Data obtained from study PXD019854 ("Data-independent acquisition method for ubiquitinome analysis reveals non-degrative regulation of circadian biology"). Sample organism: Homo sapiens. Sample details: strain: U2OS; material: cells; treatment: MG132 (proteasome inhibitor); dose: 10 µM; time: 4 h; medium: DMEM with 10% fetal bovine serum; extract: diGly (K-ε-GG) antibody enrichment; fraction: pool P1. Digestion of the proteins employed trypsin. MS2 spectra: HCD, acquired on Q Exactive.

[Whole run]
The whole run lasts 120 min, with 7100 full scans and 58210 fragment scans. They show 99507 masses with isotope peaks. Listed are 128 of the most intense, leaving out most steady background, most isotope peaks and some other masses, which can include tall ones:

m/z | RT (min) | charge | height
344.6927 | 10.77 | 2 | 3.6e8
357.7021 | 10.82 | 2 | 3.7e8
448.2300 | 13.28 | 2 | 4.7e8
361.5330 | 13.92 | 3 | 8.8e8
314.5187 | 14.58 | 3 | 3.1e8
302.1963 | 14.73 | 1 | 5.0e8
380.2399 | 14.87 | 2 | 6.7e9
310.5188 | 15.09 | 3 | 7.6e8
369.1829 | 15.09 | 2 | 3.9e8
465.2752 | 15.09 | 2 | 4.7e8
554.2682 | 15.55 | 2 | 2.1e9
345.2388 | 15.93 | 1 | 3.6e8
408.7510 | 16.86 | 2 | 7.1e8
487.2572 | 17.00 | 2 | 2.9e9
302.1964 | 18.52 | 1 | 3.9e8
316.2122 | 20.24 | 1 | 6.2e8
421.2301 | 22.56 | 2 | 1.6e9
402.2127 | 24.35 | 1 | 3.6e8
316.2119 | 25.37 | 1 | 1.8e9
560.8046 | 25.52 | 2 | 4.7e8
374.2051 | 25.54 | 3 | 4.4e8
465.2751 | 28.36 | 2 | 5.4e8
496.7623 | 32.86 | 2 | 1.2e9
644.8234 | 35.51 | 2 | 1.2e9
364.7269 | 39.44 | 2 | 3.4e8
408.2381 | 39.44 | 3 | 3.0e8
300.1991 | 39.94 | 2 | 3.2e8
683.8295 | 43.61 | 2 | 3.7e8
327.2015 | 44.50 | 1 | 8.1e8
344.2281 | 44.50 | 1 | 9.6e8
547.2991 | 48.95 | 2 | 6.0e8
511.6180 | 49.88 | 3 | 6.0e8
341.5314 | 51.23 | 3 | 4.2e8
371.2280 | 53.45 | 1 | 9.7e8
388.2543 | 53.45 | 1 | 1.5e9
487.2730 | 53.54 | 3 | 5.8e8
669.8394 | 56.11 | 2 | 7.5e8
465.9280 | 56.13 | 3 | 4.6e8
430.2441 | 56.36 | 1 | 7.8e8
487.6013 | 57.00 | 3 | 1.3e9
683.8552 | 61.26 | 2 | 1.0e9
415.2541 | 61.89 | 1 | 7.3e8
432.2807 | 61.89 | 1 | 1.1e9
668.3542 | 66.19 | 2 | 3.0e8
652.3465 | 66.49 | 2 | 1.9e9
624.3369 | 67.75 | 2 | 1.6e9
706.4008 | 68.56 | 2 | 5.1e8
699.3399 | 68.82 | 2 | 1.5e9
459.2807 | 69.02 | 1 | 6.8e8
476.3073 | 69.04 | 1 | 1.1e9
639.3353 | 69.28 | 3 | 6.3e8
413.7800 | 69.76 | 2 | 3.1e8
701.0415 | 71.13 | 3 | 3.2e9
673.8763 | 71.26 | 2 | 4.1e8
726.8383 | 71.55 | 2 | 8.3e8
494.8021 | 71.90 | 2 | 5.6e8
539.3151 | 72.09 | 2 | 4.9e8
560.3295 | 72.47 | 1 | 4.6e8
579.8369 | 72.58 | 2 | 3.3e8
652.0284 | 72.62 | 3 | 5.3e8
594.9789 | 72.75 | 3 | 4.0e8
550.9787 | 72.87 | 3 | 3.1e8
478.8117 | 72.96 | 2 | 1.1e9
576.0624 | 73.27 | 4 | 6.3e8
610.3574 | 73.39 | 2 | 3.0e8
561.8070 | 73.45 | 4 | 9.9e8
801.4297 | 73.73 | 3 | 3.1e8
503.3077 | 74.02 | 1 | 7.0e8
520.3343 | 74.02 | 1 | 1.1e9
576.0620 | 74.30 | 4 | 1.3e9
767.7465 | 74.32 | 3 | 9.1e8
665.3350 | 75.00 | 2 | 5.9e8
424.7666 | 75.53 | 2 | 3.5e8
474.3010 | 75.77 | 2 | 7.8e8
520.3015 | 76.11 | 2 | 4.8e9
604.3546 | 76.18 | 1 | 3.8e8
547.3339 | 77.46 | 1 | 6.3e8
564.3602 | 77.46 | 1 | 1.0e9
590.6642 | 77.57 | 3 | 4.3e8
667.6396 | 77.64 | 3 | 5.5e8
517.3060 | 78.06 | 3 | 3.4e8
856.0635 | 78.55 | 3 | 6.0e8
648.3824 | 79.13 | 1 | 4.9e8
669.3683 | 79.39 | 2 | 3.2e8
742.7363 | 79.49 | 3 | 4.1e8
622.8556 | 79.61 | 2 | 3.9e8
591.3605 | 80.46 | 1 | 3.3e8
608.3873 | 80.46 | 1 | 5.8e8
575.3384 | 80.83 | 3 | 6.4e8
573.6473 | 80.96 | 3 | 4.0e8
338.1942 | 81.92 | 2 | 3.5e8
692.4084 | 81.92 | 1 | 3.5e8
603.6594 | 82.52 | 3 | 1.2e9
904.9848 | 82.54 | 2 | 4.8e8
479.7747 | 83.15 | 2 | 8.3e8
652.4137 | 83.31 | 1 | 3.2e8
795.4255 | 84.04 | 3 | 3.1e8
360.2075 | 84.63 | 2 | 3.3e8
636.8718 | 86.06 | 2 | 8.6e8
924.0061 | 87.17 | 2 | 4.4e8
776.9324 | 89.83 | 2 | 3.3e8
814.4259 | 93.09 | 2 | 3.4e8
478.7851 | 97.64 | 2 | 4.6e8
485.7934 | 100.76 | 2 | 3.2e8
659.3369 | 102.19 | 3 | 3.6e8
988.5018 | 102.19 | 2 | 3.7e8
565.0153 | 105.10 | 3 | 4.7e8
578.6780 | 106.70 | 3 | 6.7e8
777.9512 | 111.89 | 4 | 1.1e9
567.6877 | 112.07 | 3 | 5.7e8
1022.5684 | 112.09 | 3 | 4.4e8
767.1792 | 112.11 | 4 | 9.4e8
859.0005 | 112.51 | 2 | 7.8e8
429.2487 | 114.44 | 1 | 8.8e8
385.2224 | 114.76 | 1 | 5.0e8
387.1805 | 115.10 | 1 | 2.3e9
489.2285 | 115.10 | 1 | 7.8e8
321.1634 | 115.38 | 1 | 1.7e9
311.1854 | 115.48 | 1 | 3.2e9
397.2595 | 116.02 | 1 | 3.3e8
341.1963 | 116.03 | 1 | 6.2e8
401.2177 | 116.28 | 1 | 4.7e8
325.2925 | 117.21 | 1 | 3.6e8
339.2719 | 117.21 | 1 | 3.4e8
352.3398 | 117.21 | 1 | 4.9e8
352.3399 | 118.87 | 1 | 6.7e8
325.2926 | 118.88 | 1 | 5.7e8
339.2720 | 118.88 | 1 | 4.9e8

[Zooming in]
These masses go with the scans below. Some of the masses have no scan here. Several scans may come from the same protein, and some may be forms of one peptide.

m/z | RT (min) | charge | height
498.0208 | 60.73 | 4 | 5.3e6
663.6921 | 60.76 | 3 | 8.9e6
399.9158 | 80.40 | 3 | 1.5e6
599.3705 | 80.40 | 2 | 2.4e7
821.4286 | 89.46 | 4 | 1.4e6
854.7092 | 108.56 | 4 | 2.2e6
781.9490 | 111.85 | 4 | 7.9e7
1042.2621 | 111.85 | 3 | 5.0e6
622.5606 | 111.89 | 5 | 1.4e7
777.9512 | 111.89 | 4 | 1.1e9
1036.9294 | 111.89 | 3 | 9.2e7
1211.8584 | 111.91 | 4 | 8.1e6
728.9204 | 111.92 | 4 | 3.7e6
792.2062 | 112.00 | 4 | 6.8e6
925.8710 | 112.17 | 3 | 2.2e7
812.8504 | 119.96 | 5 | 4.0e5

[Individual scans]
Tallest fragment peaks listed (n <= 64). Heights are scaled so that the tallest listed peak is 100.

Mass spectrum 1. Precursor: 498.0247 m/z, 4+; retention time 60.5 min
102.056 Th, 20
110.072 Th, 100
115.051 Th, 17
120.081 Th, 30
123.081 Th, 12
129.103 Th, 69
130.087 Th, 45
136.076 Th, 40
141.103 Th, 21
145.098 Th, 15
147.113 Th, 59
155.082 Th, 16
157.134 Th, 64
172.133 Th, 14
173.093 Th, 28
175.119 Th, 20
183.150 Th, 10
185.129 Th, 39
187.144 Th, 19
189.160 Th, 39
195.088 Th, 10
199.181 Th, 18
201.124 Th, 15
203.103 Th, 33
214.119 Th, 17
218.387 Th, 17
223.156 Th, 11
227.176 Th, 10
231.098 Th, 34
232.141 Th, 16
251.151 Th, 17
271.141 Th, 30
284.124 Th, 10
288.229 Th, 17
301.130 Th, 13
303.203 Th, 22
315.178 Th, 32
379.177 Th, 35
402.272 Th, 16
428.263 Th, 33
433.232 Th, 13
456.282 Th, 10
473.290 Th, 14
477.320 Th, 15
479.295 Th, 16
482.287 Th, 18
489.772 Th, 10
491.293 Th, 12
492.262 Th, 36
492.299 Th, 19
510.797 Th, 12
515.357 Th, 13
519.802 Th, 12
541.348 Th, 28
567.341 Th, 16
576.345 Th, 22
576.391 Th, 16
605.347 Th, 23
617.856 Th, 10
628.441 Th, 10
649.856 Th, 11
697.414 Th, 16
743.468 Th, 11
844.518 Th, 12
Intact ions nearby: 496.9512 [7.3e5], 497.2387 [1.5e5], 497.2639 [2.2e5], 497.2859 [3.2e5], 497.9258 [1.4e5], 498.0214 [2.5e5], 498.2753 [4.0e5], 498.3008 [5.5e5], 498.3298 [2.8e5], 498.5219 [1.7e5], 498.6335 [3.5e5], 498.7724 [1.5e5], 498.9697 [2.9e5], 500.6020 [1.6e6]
Fragment annotation:
ion	m/z
y1 +R	175.119
y2 +G	232.141
y3 +M[+15.9949]	379.177
y4 +I	492.262
y5 +L	605.347
y10 2+	649.856
b2 +LA	185.129
y3-CH4SO	315.178
y4-CH4SO	428.263
y5-CH4SO	541.348
y10-CH4SO 2+	617.856
a2	157.134
immonium E	102.056
immonium H	110.072
immonium Y	136.076
Match: LATELYHQK[+114.0429]SVLIM[+15.9949]GR
How sure: 90%
Source protein: Glutamine--fructose-6-phosphate aminotransferase [isomerizing] 1 (GFPT1, Q06210)

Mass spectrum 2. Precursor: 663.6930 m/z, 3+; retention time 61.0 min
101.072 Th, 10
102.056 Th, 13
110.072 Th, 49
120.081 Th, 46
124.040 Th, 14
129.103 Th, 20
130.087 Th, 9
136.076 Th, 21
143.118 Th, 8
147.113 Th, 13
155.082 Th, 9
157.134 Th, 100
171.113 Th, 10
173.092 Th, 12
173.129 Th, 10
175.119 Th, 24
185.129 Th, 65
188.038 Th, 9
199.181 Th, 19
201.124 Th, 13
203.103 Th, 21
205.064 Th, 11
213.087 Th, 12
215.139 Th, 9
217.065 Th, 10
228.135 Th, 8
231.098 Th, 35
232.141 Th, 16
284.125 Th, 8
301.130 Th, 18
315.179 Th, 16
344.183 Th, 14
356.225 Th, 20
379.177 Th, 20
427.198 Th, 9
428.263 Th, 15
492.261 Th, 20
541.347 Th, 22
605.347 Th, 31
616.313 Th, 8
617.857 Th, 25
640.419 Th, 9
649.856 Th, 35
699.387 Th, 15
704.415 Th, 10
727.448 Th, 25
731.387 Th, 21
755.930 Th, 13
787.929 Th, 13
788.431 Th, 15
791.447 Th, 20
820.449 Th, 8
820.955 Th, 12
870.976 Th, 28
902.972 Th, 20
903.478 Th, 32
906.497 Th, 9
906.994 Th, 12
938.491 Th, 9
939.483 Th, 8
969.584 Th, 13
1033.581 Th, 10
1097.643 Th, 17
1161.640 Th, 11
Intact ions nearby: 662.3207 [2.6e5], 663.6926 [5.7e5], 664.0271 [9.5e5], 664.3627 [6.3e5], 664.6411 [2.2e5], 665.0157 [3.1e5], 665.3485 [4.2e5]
The same neutral mass as scan 1, at another charge. Recurring here: scan 1's b2, y1, y2, y3, y4, y5 and y10 2+.
Fragment annotation:
ion	m/z
y1 +R	175.119
y2 +G	232.141
y3 +M[+15.9949]	379.177
y4 +I	492.261
y5 +L	605.347
y6 +V	704.415
y7 +S	791.447
y8 +K[+114.0429]	1033.581
y9 +Q	1161.640
y10 2+ +H	649.856
y11 2+ +Y	731.387
y12 2+ +L	787.929
y14 2+ +TE	902.972
y15 2+ +A	938.491
b2 +LA	185.129
y3-CH4SO	315.179
y4-CH4SO	428.263
y5-CH4SO	541.347
y6-CH4SO	640.419
y7-CH4SO	727.448
y8-CH4SO	969.584
y9-CH4SO	1097.643
y10-CH4SO 2+	617.857
y11-CH4SO 2+	699.387
y12-CH4SO 2+	755.930
y14-CH4SO 2+	870.976
y15-CH4SO 2+	906.497
a2	157.134
AT-H2O internal	155.082
AT internal	173.092
TE-CO internal	203.103
M[+15.9949]G internal	205.064
TE-H2O internal	213.087
TE internal	231.098
YH internal	301.130
TEL internal	344.183
immonium Q	101.072
immonium E	102.056
immonium H	110.072
immonium Y	136.076
y12 2+ 13C	788.431
y14 2+ 13C	903.478
y15-CH4SO 2+ 13C	906.994
Match: LATELYHQK[+114.0429]SVLIM[+15.9949]GR
How sure: 99%
Source protein: Glutamine--fructose-6-phosphate aminotransferase [isomerizing] 1 (GFPT1, Q06210)

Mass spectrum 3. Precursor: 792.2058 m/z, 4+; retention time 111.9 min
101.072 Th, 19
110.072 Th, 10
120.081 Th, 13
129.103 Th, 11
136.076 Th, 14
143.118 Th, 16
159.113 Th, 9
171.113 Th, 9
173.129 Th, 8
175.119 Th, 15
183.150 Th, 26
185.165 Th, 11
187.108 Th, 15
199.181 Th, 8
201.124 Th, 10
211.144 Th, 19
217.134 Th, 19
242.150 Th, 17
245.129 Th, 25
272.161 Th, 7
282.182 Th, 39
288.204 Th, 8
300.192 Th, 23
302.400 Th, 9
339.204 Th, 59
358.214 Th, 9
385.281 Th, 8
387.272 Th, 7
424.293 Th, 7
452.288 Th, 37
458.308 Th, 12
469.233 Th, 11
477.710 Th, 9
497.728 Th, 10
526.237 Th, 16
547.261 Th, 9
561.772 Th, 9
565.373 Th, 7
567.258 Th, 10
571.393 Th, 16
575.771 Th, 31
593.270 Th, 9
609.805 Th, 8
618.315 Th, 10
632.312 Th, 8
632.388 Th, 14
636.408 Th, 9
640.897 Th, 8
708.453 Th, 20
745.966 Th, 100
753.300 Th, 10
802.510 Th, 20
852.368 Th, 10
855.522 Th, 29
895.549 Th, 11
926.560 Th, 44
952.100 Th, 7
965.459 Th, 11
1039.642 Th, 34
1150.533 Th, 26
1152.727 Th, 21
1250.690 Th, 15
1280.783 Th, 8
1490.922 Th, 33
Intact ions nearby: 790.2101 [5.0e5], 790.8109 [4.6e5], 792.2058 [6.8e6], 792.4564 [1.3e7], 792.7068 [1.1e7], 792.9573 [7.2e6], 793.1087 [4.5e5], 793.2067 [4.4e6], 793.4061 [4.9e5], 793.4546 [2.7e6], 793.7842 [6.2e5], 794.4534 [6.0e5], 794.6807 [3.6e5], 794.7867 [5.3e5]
Fragment annotation:
ion	m/z
y1 +R	175.119
y2 +L	288.204
y3 +V	387.272
y4 +A	458.308
y5 +L	571.393
y6 +H	708.453
y7 +F	855.522
y8 +A	926.560
y9 +L	1039.642
y10 +L	1152.727
y11 +Q	1280.783
y11 2+	640.897
y13 +PL	1490.922
y13 2+	745.966
y14 2+ +I	802.510
y16 2+ +SV	895.549
y17 2+ +L	952.100
b7	852.368
b8 +L	965.459
b9 2+ +Q	547.261
b10 +G	1150.533
b10 2+	575.771
b11 2+ +I	632.312
y11-NH3 2+	632.388
b10-NH3 2+	567.258
a1	129.103
GI-CO internal	143.118
SV-CO internal	159.113
GI internal	171.113
LS-CO internal	173.129
IP-CO internal	183.150
SV internal	187.108
LS internal	201.124
IP internal	211.144
LQ internal	242.150
LSV-H2O internal	282.182
LSV internal	300.192
PLQ internal	339.204
IPLQ internal	452.288
PLQLL internal	565.373
PLQLLA internal	636.408
immonium Q	101.072
immonium H	110.072
immonium F	120.081
Match: [+57.0215]-VPHSVDC[+57.0215]LQGILSVIPLQLLAFHLAVLR
How sure: 35%
Other contenders: VPH[+57.0215]SVDC[+57.0215]LQGILSVIPLQLLAFHLAVLR - 25%
Too few site-determining ions to place the modification firmly.
Source protein: Glutamine--fructose-6-phosphate aminotransferase [isomerizing] 1 (GFPT1, Q06210), if the peptide is right

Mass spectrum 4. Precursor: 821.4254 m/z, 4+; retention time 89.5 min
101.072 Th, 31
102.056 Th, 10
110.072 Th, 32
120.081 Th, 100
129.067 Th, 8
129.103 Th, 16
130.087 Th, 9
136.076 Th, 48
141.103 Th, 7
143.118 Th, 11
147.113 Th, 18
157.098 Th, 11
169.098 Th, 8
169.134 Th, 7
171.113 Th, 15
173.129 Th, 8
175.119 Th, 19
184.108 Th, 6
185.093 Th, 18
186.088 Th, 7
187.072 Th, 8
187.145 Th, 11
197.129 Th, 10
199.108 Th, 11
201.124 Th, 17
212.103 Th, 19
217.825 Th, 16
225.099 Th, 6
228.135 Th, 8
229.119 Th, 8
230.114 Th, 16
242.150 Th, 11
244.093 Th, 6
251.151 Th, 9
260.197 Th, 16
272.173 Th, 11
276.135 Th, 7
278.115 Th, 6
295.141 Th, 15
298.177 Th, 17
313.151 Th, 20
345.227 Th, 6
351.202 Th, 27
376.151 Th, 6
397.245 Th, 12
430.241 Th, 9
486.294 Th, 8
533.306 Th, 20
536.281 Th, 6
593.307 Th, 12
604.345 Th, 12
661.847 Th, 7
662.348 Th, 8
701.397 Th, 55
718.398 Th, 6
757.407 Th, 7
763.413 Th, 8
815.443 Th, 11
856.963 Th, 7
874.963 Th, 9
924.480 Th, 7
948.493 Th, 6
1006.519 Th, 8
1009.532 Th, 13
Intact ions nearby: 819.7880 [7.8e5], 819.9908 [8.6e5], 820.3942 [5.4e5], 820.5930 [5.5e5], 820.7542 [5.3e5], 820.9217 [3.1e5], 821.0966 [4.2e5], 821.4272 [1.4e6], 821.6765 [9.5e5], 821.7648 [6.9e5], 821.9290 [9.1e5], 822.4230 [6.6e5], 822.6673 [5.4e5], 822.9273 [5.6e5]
Fragment annotation:
ion	m/z
y1 +R	175.119
y3 +GL	345.227
y5 +ST	533.306
y6 +A	604.345
y7 +P	701.397
y7 2+	351.202
y8 +N	815.443
y19 2+	1006.519
b2 +TP	199.108
b3 +V	298.177
b4 +V	397.245
b10	924.480
a2	171.113
PA-CO internal	141.103
PA internal	169.098
PV-CO internal	169.134
VT-CO internal	173.129
PN-CO internal	184.108
QG internal	186.088
GE internal	187.072
PV internal	197.129
VT internal	201.124
PN internal	212.103
LN internal	228.135
DL internal	229.119
LQ internal	242.150
HL internal	251.151
GTGP internal	313.151
immonium Q	101.072
immonium E	102.056
immonium H	110.072
immonium F	120.081
immonium Y	136.076
Match: TPVVTGTGPNFSLGELQGHLAYDLNPASTGLR
How sure: 90%
Source protein: Nuclear factor 1 C-type (NFIC, P08651)

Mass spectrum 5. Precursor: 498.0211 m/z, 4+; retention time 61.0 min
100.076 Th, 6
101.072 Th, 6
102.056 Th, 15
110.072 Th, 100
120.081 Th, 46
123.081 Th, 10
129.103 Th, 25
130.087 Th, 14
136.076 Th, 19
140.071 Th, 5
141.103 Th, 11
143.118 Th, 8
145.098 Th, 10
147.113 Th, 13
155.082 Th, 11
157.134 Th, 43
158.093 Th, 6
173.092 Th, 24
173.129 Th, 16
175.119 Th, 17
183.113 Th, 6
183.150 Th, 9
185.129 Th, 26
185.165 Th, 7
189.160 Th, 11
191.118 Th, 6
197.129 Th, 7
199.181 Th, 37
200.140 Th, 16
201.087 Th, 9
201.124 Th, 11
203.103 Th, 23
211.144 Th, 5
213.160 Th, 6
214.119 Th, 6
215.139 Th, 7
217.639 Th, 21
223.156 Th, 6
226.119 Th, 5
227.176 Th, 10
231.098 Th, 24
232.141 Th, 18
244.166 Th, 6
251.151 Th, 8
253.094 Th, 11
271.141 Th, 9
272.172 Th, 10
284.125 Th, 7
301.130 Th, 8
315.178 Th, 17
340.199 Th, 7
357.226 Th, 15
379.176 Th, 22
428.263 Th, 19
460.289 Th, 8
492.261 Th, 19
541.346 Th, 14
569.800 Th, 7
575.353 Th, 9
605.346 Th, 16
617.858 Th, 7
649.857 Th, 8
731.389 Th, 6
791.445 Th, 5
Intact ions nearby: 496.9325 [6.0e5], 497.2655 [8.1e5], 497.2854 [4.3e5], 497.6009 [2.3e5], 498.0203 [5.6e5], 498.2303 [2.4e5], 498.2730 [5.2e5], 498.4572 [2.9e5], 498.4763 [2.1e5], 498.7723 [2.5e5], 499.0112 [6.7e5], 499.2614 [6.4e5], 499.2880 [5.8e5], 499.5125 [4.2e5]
Same neutral mass as scan 2, at another charge and at about the same time. Recurring here: scan 2's y1, y2, y3, y4, y5, y7, y10 2+ and y11 2+.
Fragment annotation:
ion	m/z
y1 +R	175.119
y2 +G	232.141
y3 +M[+15.9949]	379.176
y4 +I	492.261
y5 +L	605.346
y7 +SV	791.445
y10 2+ +HQK[+114.0429]	649.857
y11 2+ +Y	731.389
b2 +LA	185.129
y1-NH3	158.093
y3-CH4SO	315.178
y4-CH4SO	428.263
y5-CH4SO	541.346
y10-CH4SO 2+	617.858
a2	157.134
immonium Q	101.072
immonium E	102.056
immonium H	110.072
immonium Y	136.076
Match: LATELYHQK[+114.0429]SVLIM[+15.9949]GR
How sure: 99%
Source protein: Glutamine--fructose-6-phosphate aminotransferase [isomerizing] 1 (GFPT1, Q06210)

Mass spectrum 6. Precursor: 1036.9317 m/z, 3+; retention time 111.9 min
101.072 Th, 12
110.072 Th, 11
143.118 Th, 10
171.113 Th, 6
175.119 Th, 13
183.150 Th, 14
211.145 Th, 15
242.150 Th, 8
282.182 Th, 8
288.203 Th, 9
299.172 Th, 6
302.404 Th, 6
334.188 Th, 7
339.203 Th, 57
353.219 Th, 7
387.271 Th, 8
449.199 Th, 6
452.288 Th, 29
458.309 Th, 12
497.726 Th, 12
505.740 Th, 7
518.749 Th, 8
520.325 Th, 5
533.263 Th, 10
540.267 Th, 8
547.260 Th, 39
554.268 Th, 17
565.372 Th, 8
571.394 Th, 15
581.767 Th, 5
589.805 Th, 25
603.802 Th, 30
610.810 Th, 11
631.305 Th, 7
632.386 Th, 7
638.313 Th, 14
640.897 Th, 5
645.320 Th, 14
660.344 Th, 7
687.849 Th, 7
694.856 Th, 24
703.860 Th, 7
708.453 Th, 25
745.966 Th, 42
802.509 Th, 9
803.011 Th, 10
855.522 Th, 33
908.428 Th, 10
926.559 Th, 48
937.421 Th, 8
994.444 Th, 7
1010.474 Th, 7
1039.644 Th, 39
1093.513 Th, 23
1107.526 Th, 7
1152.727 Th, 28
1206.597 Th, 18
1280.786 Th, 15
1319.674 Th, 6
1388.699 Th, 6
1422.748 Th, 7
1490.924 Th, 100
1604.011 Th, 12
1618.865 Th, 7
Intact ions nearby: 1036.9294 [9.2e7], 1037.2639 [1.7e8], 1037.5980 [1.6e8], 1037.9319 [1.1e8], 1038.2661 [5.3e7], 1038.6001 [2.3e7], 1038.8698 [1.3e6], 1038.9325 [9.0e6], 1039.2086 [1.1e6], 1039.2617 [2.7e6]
Fragment annotation:
ion	m/z
y1 +R	175.119
y2 +L	288.203
y3 +V	387.271
y4 +A	458.309
y5 +L	571.394
y6 +H	708.453
y7 +F	855.522
y8 +A	926.559
y9 +L	1039.644
y9 2+	520.325
y10 +L	1152.727
y11 +Q	1280.786
y11 2+	640.897
y13 +PL	1490.924
y13 2+	745.966
y14 +I	1604.011
y14 2+	802.509
b3 +VPH	334.188
b8	908.428
b9 2+ +Q	518.749
b10 +G	1093.513
b10 2+	547.260
b11 +I	1206.597
b11 2+	603.802
b12 +L	1319.674
b12 2+	660.344
b13 2+ +S	703.860
b15 +VI	1618.865
y11-NH3 2+	632.386
b13-H2O	1388.699
b13-H2O 2+	694.856
GI-CO internal	143.118
GI internal	171.113
IP-CO internal	183.150
IP internal	211.145
LQ internal	242.150
LQG internal	299.172
PLQ internal	339.203
IPLQ internal	452.288
PLQLL internal	565.372
immonium Q	101.072
immonium H	110.072
y14 2+ 13C	803.011
Match: VPHSVDC[+57.0215]LQGILSVIPLQLLAFHLAVLR
How sure: 99%
Source protein: Glutamine--fructose-6-phosphate aminotransferase [isomerizing] 1 (GFPT1, Q06210)

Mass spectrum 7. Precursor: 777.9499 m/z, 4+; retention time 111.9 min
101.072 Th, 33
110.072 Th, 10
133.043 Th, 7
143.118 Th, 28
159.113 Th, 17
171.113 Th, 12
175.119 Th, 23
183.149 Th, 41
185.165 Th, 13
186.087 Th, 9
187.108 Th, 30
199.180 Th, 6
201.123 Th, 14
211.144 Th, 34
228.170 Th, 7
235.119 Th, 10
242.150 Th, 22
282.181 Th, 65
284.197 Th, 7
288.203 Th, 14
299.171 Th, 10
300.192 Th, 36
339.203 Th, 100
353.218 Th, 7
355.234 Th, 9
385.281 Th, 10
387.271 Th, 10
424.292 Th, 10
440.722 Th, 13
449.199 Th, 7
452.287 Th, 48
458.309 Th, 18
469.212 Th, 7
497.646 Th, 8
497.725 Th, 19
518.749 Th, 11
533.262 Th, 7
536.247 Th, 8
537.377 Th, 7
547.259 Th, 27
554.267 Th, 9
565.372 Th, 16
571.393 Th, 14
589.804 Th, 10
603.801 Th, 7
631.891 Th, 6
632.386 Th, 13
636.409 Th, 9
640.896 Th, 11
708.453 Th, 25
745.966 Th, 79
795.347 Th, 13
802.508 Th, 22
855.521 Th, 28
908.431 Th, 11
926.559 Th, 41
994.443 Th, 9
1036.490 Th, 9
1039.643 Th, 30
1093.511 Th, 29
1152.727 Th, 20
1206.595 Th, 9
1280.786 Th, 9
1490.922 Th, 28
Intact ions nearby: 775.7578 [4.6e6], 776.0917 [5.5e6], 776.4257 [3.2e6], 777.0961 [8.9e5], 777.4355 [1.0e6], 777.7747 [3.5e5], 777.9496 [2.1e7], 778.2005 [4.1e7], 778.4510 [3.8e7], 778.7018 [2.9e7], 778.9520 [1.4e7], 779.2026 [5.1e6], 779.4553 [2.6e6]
Same neutral mass as scan 6, at another charge and at about the same time. Recurring here: scan 6's y8, y9, y10, y11, y11 2+, y13, y13 2+ and y14 2+.
Fragment annotation:
ion	m/z
y1 +R	175.119
y2 +L	288.203
y3 +V	387.271
y4 +A	458.309
y5 +L	571.393
y6 +H	708.453
y7 +F	855.521
y8 +A	926.559
y9 +L	1039.643
y10 +L	1152.727
y11 +Q	1280.786
y11 2+	640.896
y13 +PL	1490.922
y13 2+	745.966
y13 3+	497.646
y14 2+ +I	802.508
b7	795.347
b8 +L	908.431
b9 +Q	1036.490
b9 2+	518.749
b10 +G	1093.511
b10 2+	547.259
b11 +I	1206.595
b11 2+	603.801
y11-NH3 2+	632.386
GI-CO internal	143.118
SV-CO internal	159.113
GI internal	171.113
IP-CO internal	183.149
QG internal	186.087
SV internal	187.108
LS internal	201.123
IP internal	211.144
PH internal	235.119
LQ internal	242.150
LSV-H2O internal	282.181
GIL internal	284.197
LQG internal	299.171
LSV internal	300.192
PLQ internal	339.203
LQL internal	355.234
IPLQ internal	452.287
PHSVD internal	536.247
PLQLL internal	565.372
PLQLLA internal	636.409
immonium Q	101.072
immonium H	110.072
immonium C(cam)	133.043
Match: VPHSVDC[+57.0215]LQGILSVIPLQLLAFHLAVLR
How sure: 99%
Source protein: Glutamine--fructose-6-phosphate aminotransferase [isomerizing] 1 (GFPT1, Q06210)

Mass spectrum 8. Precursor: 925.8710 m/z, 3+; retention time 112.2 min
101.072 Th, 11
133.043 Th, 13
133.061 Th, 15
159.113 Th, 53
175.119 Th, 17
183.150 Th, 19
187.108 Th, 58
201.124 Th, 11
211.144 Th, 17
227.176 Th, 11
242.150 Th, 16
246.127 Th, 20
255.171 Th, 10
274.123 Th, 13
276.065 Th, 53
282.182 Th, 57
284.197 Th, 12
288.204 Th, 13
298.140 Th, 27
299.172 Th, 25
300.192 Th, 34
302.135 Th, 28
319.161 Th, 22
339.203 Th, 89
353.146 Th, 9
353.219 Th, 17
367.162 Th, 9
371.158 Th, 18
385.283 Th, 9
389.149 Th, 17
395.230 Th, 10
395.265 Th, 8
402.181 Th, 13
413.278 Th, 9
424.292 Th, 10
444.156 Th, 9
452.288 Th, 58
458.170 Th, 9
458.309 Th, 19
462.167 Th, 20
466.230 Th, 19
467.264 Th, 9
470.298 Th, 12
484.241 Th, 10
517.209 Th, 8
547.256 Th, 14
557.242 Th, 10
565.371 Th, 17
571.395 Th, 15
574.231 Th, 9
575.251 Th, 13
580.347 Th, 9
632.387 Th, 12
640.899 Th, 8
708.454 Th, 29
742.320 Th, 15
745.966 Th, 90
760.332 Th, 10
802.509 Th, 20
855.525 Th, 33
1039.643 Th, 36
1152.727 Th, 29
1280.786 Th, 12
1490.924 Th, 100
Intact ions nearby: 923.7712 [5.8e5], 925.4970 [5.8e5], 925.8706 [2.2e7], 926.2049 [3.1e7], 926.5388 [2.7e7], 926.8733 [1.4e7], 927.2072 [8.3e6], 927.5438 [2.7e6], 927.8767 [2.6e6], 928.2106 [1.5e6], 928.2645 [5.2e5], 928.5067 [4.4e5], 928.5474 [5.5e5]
Against scan 7, the neutral mass is about 333.18 Da lighter. Recurring here: scan 7's y7, y9, y10, y11, y11 2+, y13, y13 2+ and y14 2+. Moved by the same mass: that scan's b7 to 462.167 (b4 here), b8 to 575.251 (b5 here), b10 to 760.332 (b7 here).
Fragment annotation:
ion	m/z
y1 +R	175.119
y2 +L	288.204
y4 +AV	458.309
y5 +L	571.395
y6 +H	708.454
y7 +F	855.525
y9 +LA	1039.643
y10 +L	1152.727
y11 +Q	1280.786
y11 2+	640.899
y13 +PL	1490.924
y13 2+	745.966
y14 2+ +I	802.509
b2 +SV	187.108
b3 +D	302.135
b4 +C[+57.0215]	462.167
b5 +L	575.251
b7 +QG	760.332
y11-NH3 2+	632.387
b4-H2O	444.156
b5-H2O	557.242
b7-H2O	742.320
a2	159.113
a5	547.256
IP-CO internal	183.150
LS internal	201.124
IP internal	211.144
IL internal	227.176
LQ internal	242.150
C[+57.0215]L-CO internal	246.127
C[+57.0215]L internal	274.123
DC[+57.0215] internal	276.065
LSV-H2O internal	282.182
GIL internal	284.197
LQG internal	299.172
LSV internal	300.192
PLQ internal	339.203
DC[+57.0215]L internal	389.149
C[+57.0215]LQ internal	402.181
ILSV internal	413.278
IPLQ internal	452.288
DC[+57.0215]LQ internal	517.209
PLQLL internal	565.371
immonium Q	101.072
immonium C(cam)	133.043
Match: SVDC[+57.0215]LQGILSVIPLQLLAFHLAVLR
How sure: 99%
Source protein: Glutamine--fructose-6-phosphate aminotransferase [isomerizing] 1 (GFPT1, Q06210)

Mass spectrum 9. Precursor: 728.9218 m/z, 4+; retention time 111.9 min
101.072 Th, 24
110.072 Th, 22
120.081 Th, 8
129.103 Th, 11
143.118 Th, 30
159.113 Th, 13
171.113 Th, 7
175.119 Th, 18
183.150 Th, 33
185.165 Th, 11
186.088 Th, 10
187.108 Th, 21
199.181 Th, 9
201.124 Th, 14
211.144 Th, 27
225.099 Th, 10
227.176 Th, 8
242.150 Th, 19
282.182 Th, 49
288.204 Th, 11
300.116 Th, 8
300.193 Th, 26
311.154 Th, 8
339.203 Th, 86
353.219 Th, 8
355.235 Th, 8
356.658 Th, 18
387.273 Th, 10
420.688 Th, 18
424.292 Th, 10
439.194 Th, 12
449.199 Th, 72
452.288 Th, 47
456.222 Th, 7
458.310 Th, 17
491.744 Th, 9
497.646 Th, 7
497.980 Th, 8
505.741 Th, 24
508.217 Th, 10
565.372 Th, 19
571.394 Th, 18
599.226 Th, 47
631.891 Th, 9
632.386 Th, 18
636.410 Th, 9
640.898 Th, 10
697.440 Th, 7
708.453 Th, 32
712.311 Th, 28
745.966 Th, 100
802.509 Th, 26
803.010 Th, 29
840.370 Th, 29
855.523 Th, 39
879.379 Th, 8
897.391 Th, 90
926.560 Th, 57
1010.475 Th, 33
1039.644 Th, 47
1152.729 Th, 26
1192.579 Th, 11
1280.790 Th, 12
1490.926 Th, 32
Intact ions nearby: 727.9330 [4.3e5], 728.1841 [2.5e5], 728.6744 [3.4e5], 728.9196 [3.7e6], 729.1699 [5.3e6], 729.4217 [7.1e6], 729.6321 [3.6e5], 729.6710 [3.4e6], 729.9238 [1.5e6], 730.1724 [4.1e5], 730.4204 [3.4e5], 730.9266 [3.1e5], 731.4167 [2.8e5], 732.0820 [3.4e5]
Relative to scan 8, this peptide measures about 137.07 Da heavier. The peaks in common include that scan's y7, y9, y10, y11, y11 2+, y13, y13 2+ and y14 2+. Moved by the same mass: scan 8's b3 to 439.194 (b4 here), b4 to 599.226 (b5 here), b5 to 712.311 (b6 here), b7 to 897.391 (b8 here).
Fragment annotation:
ion	m/z
y1 +R	175.119
y2 +L	288.204
y3 +V	387.273
y4 +A	458.310
y5 +L	571.394
y6 +H	708.453
y7 +F	855.523
y8 +A	926.560
y9 +L	1039.644
y10 +L	1152.729
y11 +Q	1280.790
y11 2+	640.898
y12 2+ +L	697.440
y13 +P	1490.926
y13 2+	745.966
y13 3+	497.646
y14 2+ +I	802.509
b2 +HS	225.099
b4 +VD	439.194
b5 +C[+57.0215]	599.226
b5 2+	300.116
b6 +L	712.311
b6 2+	356.658
b7 +Q	840.370
b7 2+	420.688
b8 +G	897.391
b8 2+	449.199
b9 +I	1010.475
b9 2+	505.741
y11-NH3 2+	632.386
b8-H2O	879.379
b11-H2O	1192.579
GI-CO internal	143.118
SV-CO internal	159.113
GI internal	171.113
IP-CO internal	183.150
QG internal	186.088
SV internal	187.108
IL-CO internal	199.181
LS internal	201.124
IP internal	211.144
IL internal	227.176
LQ internal	242.150
LSV-H2O internal	282.182
LSV internal	300.193
PLQ internal	339.203
LQL internal	355.235
IPLQ internal	452.288
PLQLL internal	565.372
PLQLLA internal	636.410
immonium Q	101.072
immonium H	110.072
immonium F	120.081
y13 3+ 13C	497.980
y14 2+ 13C	803.010
Match: HSVDC[+57.0215]LQGILSVIPLQLLAFHLAVLR
How sure: 99%
Source protein: Glutamine--fructose-6-phosphate aminotransferase [isomerizing] 1 (GFPT1, Q06210)

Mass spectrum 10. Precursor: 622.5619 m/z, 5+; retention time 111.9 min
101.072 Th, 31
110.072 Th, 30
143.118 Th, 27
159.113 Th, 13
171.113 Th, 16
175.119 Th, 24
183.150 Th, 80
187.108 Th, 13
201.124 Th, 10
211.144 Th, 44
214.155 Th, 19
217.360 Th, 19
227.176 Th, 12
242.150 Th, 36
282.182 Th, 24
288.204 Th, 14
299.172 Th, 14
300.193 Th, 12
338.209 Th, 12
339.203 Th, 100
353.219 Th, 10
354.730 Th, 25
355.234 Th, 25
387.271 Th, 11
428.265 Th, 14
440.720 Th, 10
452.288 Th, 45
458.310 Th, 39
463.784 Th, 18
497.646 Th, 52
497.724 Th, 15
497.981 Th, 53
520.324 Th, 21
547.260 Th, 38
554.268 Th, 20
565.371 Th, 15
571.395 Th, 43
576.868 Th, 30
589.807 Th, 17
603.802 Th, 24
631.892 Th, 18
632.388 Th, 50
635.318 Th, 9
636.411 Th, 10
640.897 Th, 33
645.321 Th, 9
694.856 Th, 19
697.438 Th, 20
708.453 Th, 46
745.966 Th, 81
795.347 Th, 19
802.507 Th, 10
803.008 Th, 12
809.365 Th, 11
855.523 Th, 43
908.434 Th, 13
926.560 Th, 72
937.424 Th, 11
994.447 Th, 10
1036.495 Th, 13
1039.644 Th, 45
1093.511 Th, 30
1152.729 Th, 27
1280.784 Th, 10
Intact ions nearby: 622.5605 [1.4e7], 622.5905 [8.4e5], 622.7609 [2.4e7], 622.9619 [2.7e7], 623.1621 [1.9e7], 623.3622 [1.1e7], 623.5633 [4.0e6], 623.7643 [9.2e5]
The same neutral mass as scan 6, at another charge and at about the same time. Shared peaks include that scan's y8, y9, y9 2+, y10, y11, y11 2+, y13 2+ and y14 2+.
Fragment annotation:
ion	m/z
y1 +R	175.119
y2 +L	288.204
y3 +V	387.271
y4 +A	458.310
y5 +L	571.395
y6 +H	708.453
y6 2+	354.730
y7 +F	855.523
y7 2+	428.265
y8 +A	926.560
y8 2+	463.784
y9 +L	1039.644
y9 2+	520.324
y10 +L	1152.729
y10 2+	576.868
y11 +Q	1280.784
y11 2+	640.897
y12 2+ +L	697.438
y13 2+ +P	745.966
y13 3+	497.646
y14 2+ +I	802.507
b6	635.318
b7 +C[+57.0215]	795.347
b8 +L	908.434
b9 +Q	1036.495
b10 +G	1093.511
b10 2+	547.260
b11 2+ +I	603.802
y11-NH3 2+	632.388
b13-H2O 2+	694.856
GI-CO internal	143.118
SV-CO internal	159.113
GI internal	171.113
IP-CO internal	183.150
SV internal	187.108
LS internal	201.124
IP internal	211.144
LQ-CO internal	214.155
IL internal	227.176
LQ internal	242.150
LSV-H2O internal	282.182
LQG internal	299.172
LSV internal	300.193
PLQ internal	339.203
LQL internal	355.234
IPLQ internal	452.288
PLQLL internal	565.371
PLQLLA internal	636.411
immonium Q	101.072
immonium H	110.072
y13 3+ 13C	497.981
y14 2+ 13C	803.008
Match: VPHSVDC[+57.0215]LQGILSVIPLQLLAFHLAVLR
How sure: 99%
Source protein: Glutamine--fructose-6-phosphate aminotransferase [isomerizing] 1 (GFPT1, Q06210)

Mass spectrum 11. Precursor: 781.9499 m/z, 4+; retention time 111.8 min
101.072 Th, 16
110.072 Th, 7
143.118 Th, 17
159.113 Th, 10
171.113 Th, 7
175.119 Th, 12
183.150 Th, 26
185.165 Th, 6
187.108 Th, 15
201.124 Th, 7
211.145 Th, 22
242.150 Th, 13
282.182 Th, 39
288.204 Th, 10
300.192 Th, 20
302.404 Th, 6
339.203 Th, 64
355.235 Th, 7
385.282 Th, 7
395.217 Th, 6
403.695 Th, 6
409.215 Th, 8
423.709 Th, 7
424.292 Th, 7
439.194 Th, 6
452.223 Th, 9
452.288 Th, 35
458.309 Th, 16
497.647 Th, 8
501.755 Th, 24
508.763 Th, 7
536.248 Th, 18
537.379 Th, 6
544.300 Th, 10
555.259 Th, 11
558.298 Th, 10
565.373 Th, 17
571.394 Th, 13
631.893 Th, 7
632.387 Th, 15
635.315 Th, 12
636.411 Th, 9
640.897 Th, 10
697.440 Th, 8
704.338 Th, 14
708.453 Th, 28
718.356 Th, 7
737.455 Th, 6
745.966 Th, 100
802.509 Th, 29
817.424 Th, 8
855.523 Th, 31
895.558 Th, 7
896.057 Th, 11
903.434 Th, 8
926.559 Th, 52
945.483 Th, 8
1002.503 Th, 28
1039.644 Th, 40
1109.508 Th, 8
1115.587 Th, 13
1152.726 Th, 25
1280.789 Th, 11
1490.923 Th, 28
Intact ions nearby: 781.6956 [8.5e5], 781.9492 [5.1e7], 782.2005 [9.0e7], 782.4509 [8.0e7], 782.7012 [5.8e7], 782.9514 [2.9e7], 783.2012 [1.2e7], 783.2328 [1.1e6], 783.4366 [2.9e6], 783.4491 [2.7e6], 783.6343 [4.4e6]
Fragment annotation:
ion	m/z
y1 +R	175.119
y2 +L	288.204
y4 +AV	458.309
y5 +L	571.394
y6 +H	708.453
y7 +F	855.523
y8 +A	926.559
y9 +L	1039.644
y10 +L	1152.726
y11 +Q	1280.789
y11 2+	640.897
y12 2+ +L	697.440
y13 +P	1490.923
y13 2+	745.966
y13 3+	497.647
y14 2+ +I	802.509
y16 2+ +SV	895.558
b10	1109.508
b10 2+	555.259
y11-NH3 2+	632.387
y13-NH3 2+	737.455
GI-CO internal	143.118
SV-CO internal	159.113
GI internal	171.113
IP-CO internal	183.150
SV internal	187.108
LS internal	201.124
IP internal	211.145
LQ internal	242.150
LSV-H2O internal	282.182
LSV internal	300.192
PLQ internal	339.203
LQL internal	355.235
IPLQ internal	452.288
PLQLL internal	565.373
PLQLLA internal	636.411
immonium Q	101.072
immonium H	110.072
y16 2+ 13C	896.057
Match: VPH[+15.9949]SVDC[+57.0215]LQGILSVIPLQLLAFHLAVLR
How sure: 30%
Other contenders: VP[+15.9949]HSVDC[+57.0215]LQGILSVIPLQLLAFHLAVLR - 20%
Too few site-determining ions to place the modification firmly.
Source protein: Glutamine--fructose-6-phosphate aminotransferase [isomerizing] 1 (GFPT1, Q06210), if the peptide is right

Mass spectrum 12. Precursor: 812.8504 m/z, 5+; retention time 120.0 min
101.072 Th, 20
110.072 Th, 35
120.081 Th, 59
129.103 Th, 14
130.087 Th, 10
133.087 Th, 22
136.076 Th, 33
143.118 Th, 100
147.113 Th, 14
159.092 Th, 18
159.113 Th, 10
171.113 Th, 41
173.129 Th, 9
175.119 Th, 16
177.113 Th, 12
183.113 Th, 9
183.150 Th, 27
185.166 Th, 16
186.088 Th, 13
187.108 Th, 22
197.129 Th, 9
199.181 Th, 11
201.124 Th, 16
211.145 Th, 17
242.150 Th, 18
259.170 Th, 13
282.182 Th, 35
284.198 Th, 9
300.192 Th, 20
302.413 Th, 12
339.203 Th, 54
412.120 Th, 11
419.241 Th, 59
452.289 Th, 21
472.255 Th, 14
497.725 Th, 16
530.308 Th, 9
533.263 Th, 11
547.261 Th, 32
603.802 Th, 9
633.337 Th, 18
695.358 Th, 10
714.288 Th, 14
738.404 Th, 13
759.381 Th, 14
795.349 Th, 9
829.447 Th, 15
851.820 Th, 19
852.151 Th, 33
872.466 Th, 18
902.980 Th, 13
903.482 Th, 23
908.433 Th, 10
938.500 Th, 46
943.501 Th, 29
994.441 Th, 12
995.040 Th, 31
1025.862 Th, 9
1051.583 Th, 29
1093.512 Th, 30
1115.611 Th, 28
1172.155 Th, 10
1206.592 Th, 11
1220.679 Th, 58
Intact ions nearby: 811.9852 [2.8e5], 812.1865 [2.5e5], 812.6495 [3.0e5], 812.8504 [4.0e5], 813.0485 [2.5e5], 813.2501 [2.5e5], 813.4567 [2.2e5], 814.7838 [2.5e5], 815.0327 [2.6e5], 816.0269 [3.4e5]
Fragment annotation:
ion	m/z
y1 +R	175.119
y3 +FP	419.241
y5 +VD	633.337
y14 2+	829.447
y15 2+ +F	902.980
y16 2+ +A	938.500
y17 2+ +L	995.040
y18 2+ +L	1051.583
y19 2+ +Q	1115.611
y20 2+ +L	1172.155
y21 2+ +P	1220.679
y22 3+ +I	851.820
b2 +VP	197.129
b7	795.349
b8 +L	908.433
b10 +QG	1093.512
b10 2+	547.261
b11 +I	1206.592
b11 2+	603.802
GI-CO internal	143.118
SV-CO internal	159.113
GI internal	171.113
LS-CO internal	173.129
LS-H2O internal	183.113
IP-CO internal	183.150
QG internal	186.088
SV internal	187.108
LS internal	201.124
IP internal	211.145
LQ internal	242.150
LSV-H2O internal	282.182
GIL internal	284.198
LSV internal	300.192
PLQ internal	339.203
IPLQ internal	452.289
immonium Q	101.072
immonium H	110.072
immonium F	120.081
immonium Y	136.076
y22 3+ 13C	852.151
y15 2+ 13C	903.482
Match: VPHSVDC[+57.0215]LQGILSVIPLQLLAFHLAVLRGYDVDFPR selected as M+2
How sure: 90%
Source protein: Glutamine--fructose-6-phosphate aminotransferase [isomerizing] 1 (GFPT1, Q06210)

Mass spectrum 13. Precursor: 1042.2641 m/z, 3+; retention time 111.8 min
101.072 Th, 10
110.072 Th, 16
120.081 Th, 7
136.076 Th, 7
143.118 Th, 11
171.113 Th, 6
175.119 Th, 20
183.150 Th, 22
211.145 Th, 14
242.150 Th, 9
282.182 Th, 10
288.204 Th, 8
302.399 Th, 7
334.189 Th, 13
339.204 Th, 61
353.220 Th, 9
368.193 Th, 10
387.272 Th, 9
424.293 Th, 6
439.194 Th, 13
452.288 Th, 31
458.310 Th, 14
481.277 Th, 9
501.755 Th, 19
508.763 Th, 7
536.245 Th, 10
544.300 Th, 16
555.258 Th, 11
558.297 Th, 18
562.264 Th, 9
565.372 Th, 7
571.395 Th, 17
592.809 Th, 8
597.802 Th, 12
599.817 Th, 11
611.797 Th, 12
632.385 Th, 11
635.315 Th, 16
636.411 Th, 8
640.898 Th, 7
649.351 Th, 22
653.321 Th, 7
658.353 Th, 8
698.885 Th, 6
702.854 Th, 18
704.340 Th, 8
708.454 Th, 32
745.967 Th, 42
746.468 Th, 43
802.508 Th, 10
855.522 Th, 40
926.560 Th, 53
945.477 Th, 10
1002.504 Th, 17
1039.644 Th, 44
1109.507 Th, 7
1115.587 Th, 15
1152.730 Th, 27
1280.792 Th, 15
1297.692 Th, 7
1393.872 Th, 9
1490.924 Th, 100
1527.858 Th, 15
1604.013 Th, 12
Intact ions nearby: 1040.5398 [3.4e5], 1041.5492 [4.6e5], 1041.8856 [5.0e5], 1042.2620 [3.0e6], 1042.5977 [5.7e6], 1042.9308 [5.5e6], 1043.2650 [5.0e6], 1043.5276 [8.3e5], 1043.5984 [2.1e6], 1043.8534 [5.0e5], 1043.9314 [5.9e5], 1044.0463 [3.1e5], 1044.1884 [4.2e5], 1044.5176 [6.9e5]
Fragment annotation: -
Match: no peptide assigned

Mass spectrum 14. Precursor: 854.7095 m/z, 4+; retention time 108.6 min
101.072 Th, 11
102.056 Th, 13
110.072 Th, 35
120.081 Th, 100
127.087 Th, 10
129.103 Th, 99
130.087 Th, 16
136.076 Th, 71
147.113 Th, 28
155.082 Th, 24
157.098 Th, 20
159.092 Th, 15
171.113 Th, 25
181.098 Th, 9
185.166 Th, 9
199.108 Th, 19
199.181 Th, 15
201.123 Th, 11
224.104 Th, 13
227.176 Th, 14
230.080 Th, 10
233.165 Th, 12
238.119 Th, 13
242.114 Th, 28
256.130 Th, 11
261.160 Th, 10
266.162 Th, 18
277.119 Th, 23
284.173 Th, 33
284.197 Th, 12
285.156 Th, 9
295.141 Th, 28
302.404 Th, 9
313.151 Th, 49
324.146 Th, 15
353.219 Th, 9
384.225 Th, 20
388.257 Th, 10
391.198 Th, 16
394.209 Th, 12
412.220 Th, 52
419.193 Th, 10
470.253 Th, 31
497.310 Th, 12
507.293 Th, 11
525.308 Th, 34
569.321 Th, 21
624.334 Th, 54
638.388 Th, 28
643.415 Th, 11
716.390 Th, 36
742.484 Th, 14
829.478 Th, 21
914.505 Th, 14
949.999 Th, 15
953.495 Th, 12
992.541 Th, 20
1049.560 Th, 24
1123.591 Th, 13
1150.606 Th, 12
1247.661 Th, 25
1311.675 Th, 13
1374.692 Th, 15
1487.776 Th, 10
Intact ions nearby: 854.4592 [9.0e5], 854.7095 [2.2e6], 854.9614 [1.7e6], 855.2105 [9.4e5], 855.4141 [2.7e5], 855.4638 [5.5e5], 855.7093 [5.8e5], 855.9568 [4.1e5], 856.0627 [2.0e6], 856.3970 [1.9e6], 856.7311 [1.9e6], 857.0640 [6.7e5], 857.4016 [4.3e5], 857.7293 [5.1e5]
Fragment annotation:
ion	m/z
y1 +K	147.113
y2 +H	284.173
y3 +W	470.253
y4 +V	569.321
y5 +F	716.390
y6 +L	829.478
y7 +Y	992.541
y8 +G	1049.560
y9 +T	1150.606
y10 +P	1247.661
y10 2+	624.334
y19 2+	1123.591
b2 +GV	157.098
y1-NH3	130.087
y2-H2O	266.162
a2	129.103
PG-CO internal	127.087
PG internal	155.082
AV internal	171.113
PT-H2O internal	181.098
PT internal	199.108
LL-CO internal	199.181
PGS-H2O internal	224.104
LL internal	227.176
LF-CO internal	233.165
PTG-H2O internal	238.119
PGS internal	242.114
PTG internal	256.130
LF internal	261.160
FE internal	277.119
AVL internal	284.197
PGSA internal	313.151
WH internal	324.146
PGSAV internal	412.220
PTGY internal	419.193
PGSAVL internal	525.308
immonium E	102.056
immonium H	110.072
immonium F	120.081
immonium Y	136.076
immonium W	159.092
Match: GVPGSAVLLFEVELVSREDGLPTGYLFVWHK selected as M+1
How sure: 90%
Source protein: Peptidyl-prolyl cis-trans isomerase FKBP10 (FKBP10, Q96AY3)

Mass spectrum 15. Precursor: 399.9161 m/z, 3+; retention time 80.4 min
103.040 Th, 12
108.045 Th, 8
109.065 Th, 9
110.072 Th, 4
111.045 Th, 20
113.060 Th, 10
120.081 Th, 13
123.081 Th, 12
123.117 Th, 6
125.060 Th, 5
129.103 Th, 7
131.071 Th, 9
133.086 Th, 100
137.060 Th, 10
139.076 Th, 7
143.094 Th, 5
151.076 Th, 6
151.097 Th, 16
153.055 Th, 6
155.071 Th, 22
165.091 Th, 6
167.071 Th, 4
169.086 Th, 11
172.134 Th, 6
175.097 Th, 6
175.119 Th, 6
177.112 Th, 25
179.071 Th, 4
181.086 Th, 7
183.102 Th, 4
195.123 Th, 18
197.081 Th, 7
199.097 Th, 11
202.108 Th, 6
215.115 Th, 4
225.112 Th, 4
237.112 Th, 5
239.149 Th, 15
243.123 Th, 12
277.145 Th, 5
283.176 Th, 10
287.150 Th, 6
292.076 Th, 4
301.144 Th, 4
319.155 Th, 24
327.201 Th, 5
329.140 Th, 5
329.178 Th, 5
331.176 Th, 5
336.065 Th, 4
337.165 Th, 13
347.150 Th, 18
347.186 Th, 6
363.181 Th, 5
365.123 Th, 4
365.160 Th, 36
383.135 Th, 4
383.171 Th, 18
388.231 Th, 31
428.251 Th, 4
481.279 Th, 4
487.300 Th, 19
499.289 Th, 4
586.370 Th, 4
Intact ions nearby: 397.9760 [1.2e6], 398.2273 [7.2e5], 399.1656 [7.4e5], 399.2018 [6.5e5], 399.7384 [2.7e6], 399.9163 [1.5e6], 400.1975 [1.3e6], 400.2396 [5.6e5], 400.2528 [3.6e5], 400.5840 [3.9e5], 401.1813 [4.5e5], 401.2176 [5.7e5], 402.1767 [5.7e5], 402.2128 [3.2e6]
Fragment annotation:
ion	m/z
y1 +R	175.119
y4 +GVG	388.231
y5 +V	487.300
y6 +V	586.370
b4	428.251
b5 +A	499.289
y2-NH3	215.115
b5-H2O	481.279
Match: NTLVAIVVGVGR
How sure: 90%
Source protein: Peptidyl-prolyl cis-trans isomerase FKBP10 (FKBP10, Q96AY3)

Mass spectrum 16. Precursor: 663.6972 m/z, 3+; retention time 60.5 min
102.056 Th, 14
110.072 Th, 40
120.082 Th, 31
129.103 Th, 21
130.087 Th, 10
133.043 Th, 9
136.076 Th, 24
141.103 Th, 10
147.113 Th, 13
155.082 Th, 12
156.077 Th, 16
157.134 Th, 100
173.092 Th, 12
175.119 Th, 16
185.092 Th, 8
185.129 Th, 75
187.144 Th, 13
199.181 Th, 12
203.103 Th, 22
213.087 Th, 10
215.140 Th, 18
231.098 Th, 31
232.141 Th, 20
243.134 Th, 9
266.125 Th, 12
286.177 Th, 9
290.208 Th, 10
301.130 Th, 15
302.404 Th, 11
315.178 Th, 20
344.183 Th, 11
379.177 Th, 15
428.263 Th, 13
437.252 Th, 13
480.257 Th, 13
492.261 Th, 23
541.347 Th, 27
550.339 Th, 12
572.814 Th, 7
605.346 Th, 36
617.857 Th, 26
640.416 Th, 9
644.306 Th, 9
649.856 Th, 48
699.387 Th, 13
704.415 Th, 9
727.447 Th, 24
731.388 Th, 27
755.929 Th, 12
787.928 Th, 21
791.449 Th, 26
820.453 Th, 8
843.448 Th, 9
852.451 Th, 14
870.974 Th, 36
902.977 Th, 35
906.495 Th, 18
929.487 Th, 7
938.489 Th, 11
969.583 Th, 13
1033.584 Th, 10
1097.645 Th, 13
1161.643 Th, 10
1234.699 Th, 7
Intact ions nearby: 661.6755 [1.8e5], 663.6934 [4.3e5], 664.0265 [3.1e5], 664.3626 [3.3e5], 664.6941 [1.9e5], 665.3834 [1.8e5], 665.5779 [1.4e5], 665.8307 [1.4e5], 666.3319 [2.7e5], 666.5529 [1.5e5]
The same neutral mass as scan 1, at another charge and at about the same time. Shared peaks include that scan's b2, y1, y2, y3, y4, y5 and y10 2+.
Fragment annotation:
ion	m/z
y1 +R	175.119
y2 +G	232.141
y3 +M[+15.9949]	379.177
y4 +I	492.261
y5 +L	605.346
y6 +V	704.415
y7 +S	791.449
y8 +K[+114.0429]	1033.584
y9 +Q	1161.643
y10 2+ +H	649.856
y11 2+ +Y	731.388
y12 2+ +L	787.928
y13 2+ +E	852.451
y14 2+ +T	902.977
y15 2+ +A	938.489
b2 +LA	185.129
b3 +T	286.177
y3-CH4SO	315.178
y4-CH4SO	428.263
y5-CH4SO	541.347
y6-CH4SO	640.416
y7-CH4SO	727.447
y8-CH4SO	969.583
y9-CH4SO	1097.645
y9-NH3 2+	572.814
y10-CH4SO	1234.699
y10-CH4SO 2+	617.857
y11-CH4SO 2+	699.387
y12-CH4SO 2+	755.929
y13-CH4SO 2+	820.453
y13-H2O 2+	843.448
y14-CH4SO 2+	870.974
y15-CH4SO 2+	906.495
y15-H2O 2+	929.487
a2	157.134
AT-H2O internal	155.082
AT internal	173.092
TE-CO internal	203.103
TE-H2O internal	213.087
EL-CO internal	215.140
TE internal	231.098
EL internal	243.134
HQ internal	266.125
YH internal	301.130
TEL internal	344.183
immonium E	102.056
immonium H	110.072
immonium Y	136.076
Match: LATELYHQK[+114.0429]SVLIM[+15.9949]GR
How sure: 90%
Source protein: Glutamine--fructose-6-phosphate aminotransferase [isomerizing] 1 (GFPT1, Q06210)

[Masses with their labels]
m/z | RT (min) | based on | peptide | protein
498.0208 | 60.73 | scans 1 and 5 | LATELYHQK[+114.0429]SVLIM[+15.9949]GR | GFPT1
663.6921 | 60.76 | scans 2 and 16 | LATELYHQK[+114.0429]SVLIM[+15.9949]GR | GFPT1
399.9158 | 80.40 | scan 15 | NTLVAIVVGVGR | FKBP10
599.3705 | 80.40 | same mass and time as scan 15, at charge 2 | NTLVAIVVGVGR | FKBP10
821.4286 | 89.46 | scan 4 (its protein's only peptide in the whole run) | TPVVTGTGPNFSLGELQGHLAYDLNPASTGLR | NFIC (rests on one peptide)
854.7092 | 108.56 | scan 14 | GVPGSAVLLFEVELVSREDGLPTGYLFVWHK selected as M+1 | FKBP10
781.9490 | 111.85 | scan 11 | VPH[+15.9949]SVDC[+57.0215]LQGILSVIPLQLLAFHLAVLR (only a guess) | GFPT1, if the peptide is right
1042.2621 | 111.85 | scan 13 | unknown | -
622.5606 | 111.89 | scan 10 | VPHSVDC[+57.0215]LQGILSVIPLQLLAFHLAVLR | GFPT1
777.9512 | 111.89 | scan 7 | VPHSVDC[+57.0215]LQGILSVIPLQLLAFHLAVLR | GFPT1
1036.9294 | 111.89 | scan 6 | VPHSVDC[+57.0215]LQGILSVIPLQLLAFHLAVLR | GFPT1
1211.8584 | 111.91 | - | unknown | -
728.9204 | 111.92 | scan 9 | HSVDC[+57.0215]LQGILSVIPLQLLAFHLAVLR | GFPT1
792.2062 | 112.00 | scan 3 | [+57.0215]-VPHSVDC[+57.0215]LQGILSVIPLQLLAFHLAVLR (only a guess) | GFPT1, if the peptide is right
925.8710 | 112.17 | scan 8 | SVDC[+57.0215]LQGILSVIPLQLLAFHLAVLR | GFPT1
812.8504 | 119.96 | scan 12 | VPHSVDC[+57.0215]LQGILSVIPLQLLAFHLAVLRGYDVDFPR selected as M+2 | GFPT1

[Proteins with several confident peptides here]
- Scans 1, 2, 5, 6, 7, 8, 9, 10, 12 and 16: 5 peptides of Glutamine--fructose-6-phosphate aminotransferase [isomerizing] 1 (GFPT1, Q06210). These scans cover residues 548-563 and 655-690 of its 699 residues. Scans 3 and 11 may belong here too.
- Scans 14 and 15: 2 peptides of Peptidyl-prolyl cis-trans isomerase FKBP10 (FKBP10, Q96AY3). These scans cover residues 86-97 and 469-499 of its 582 residues.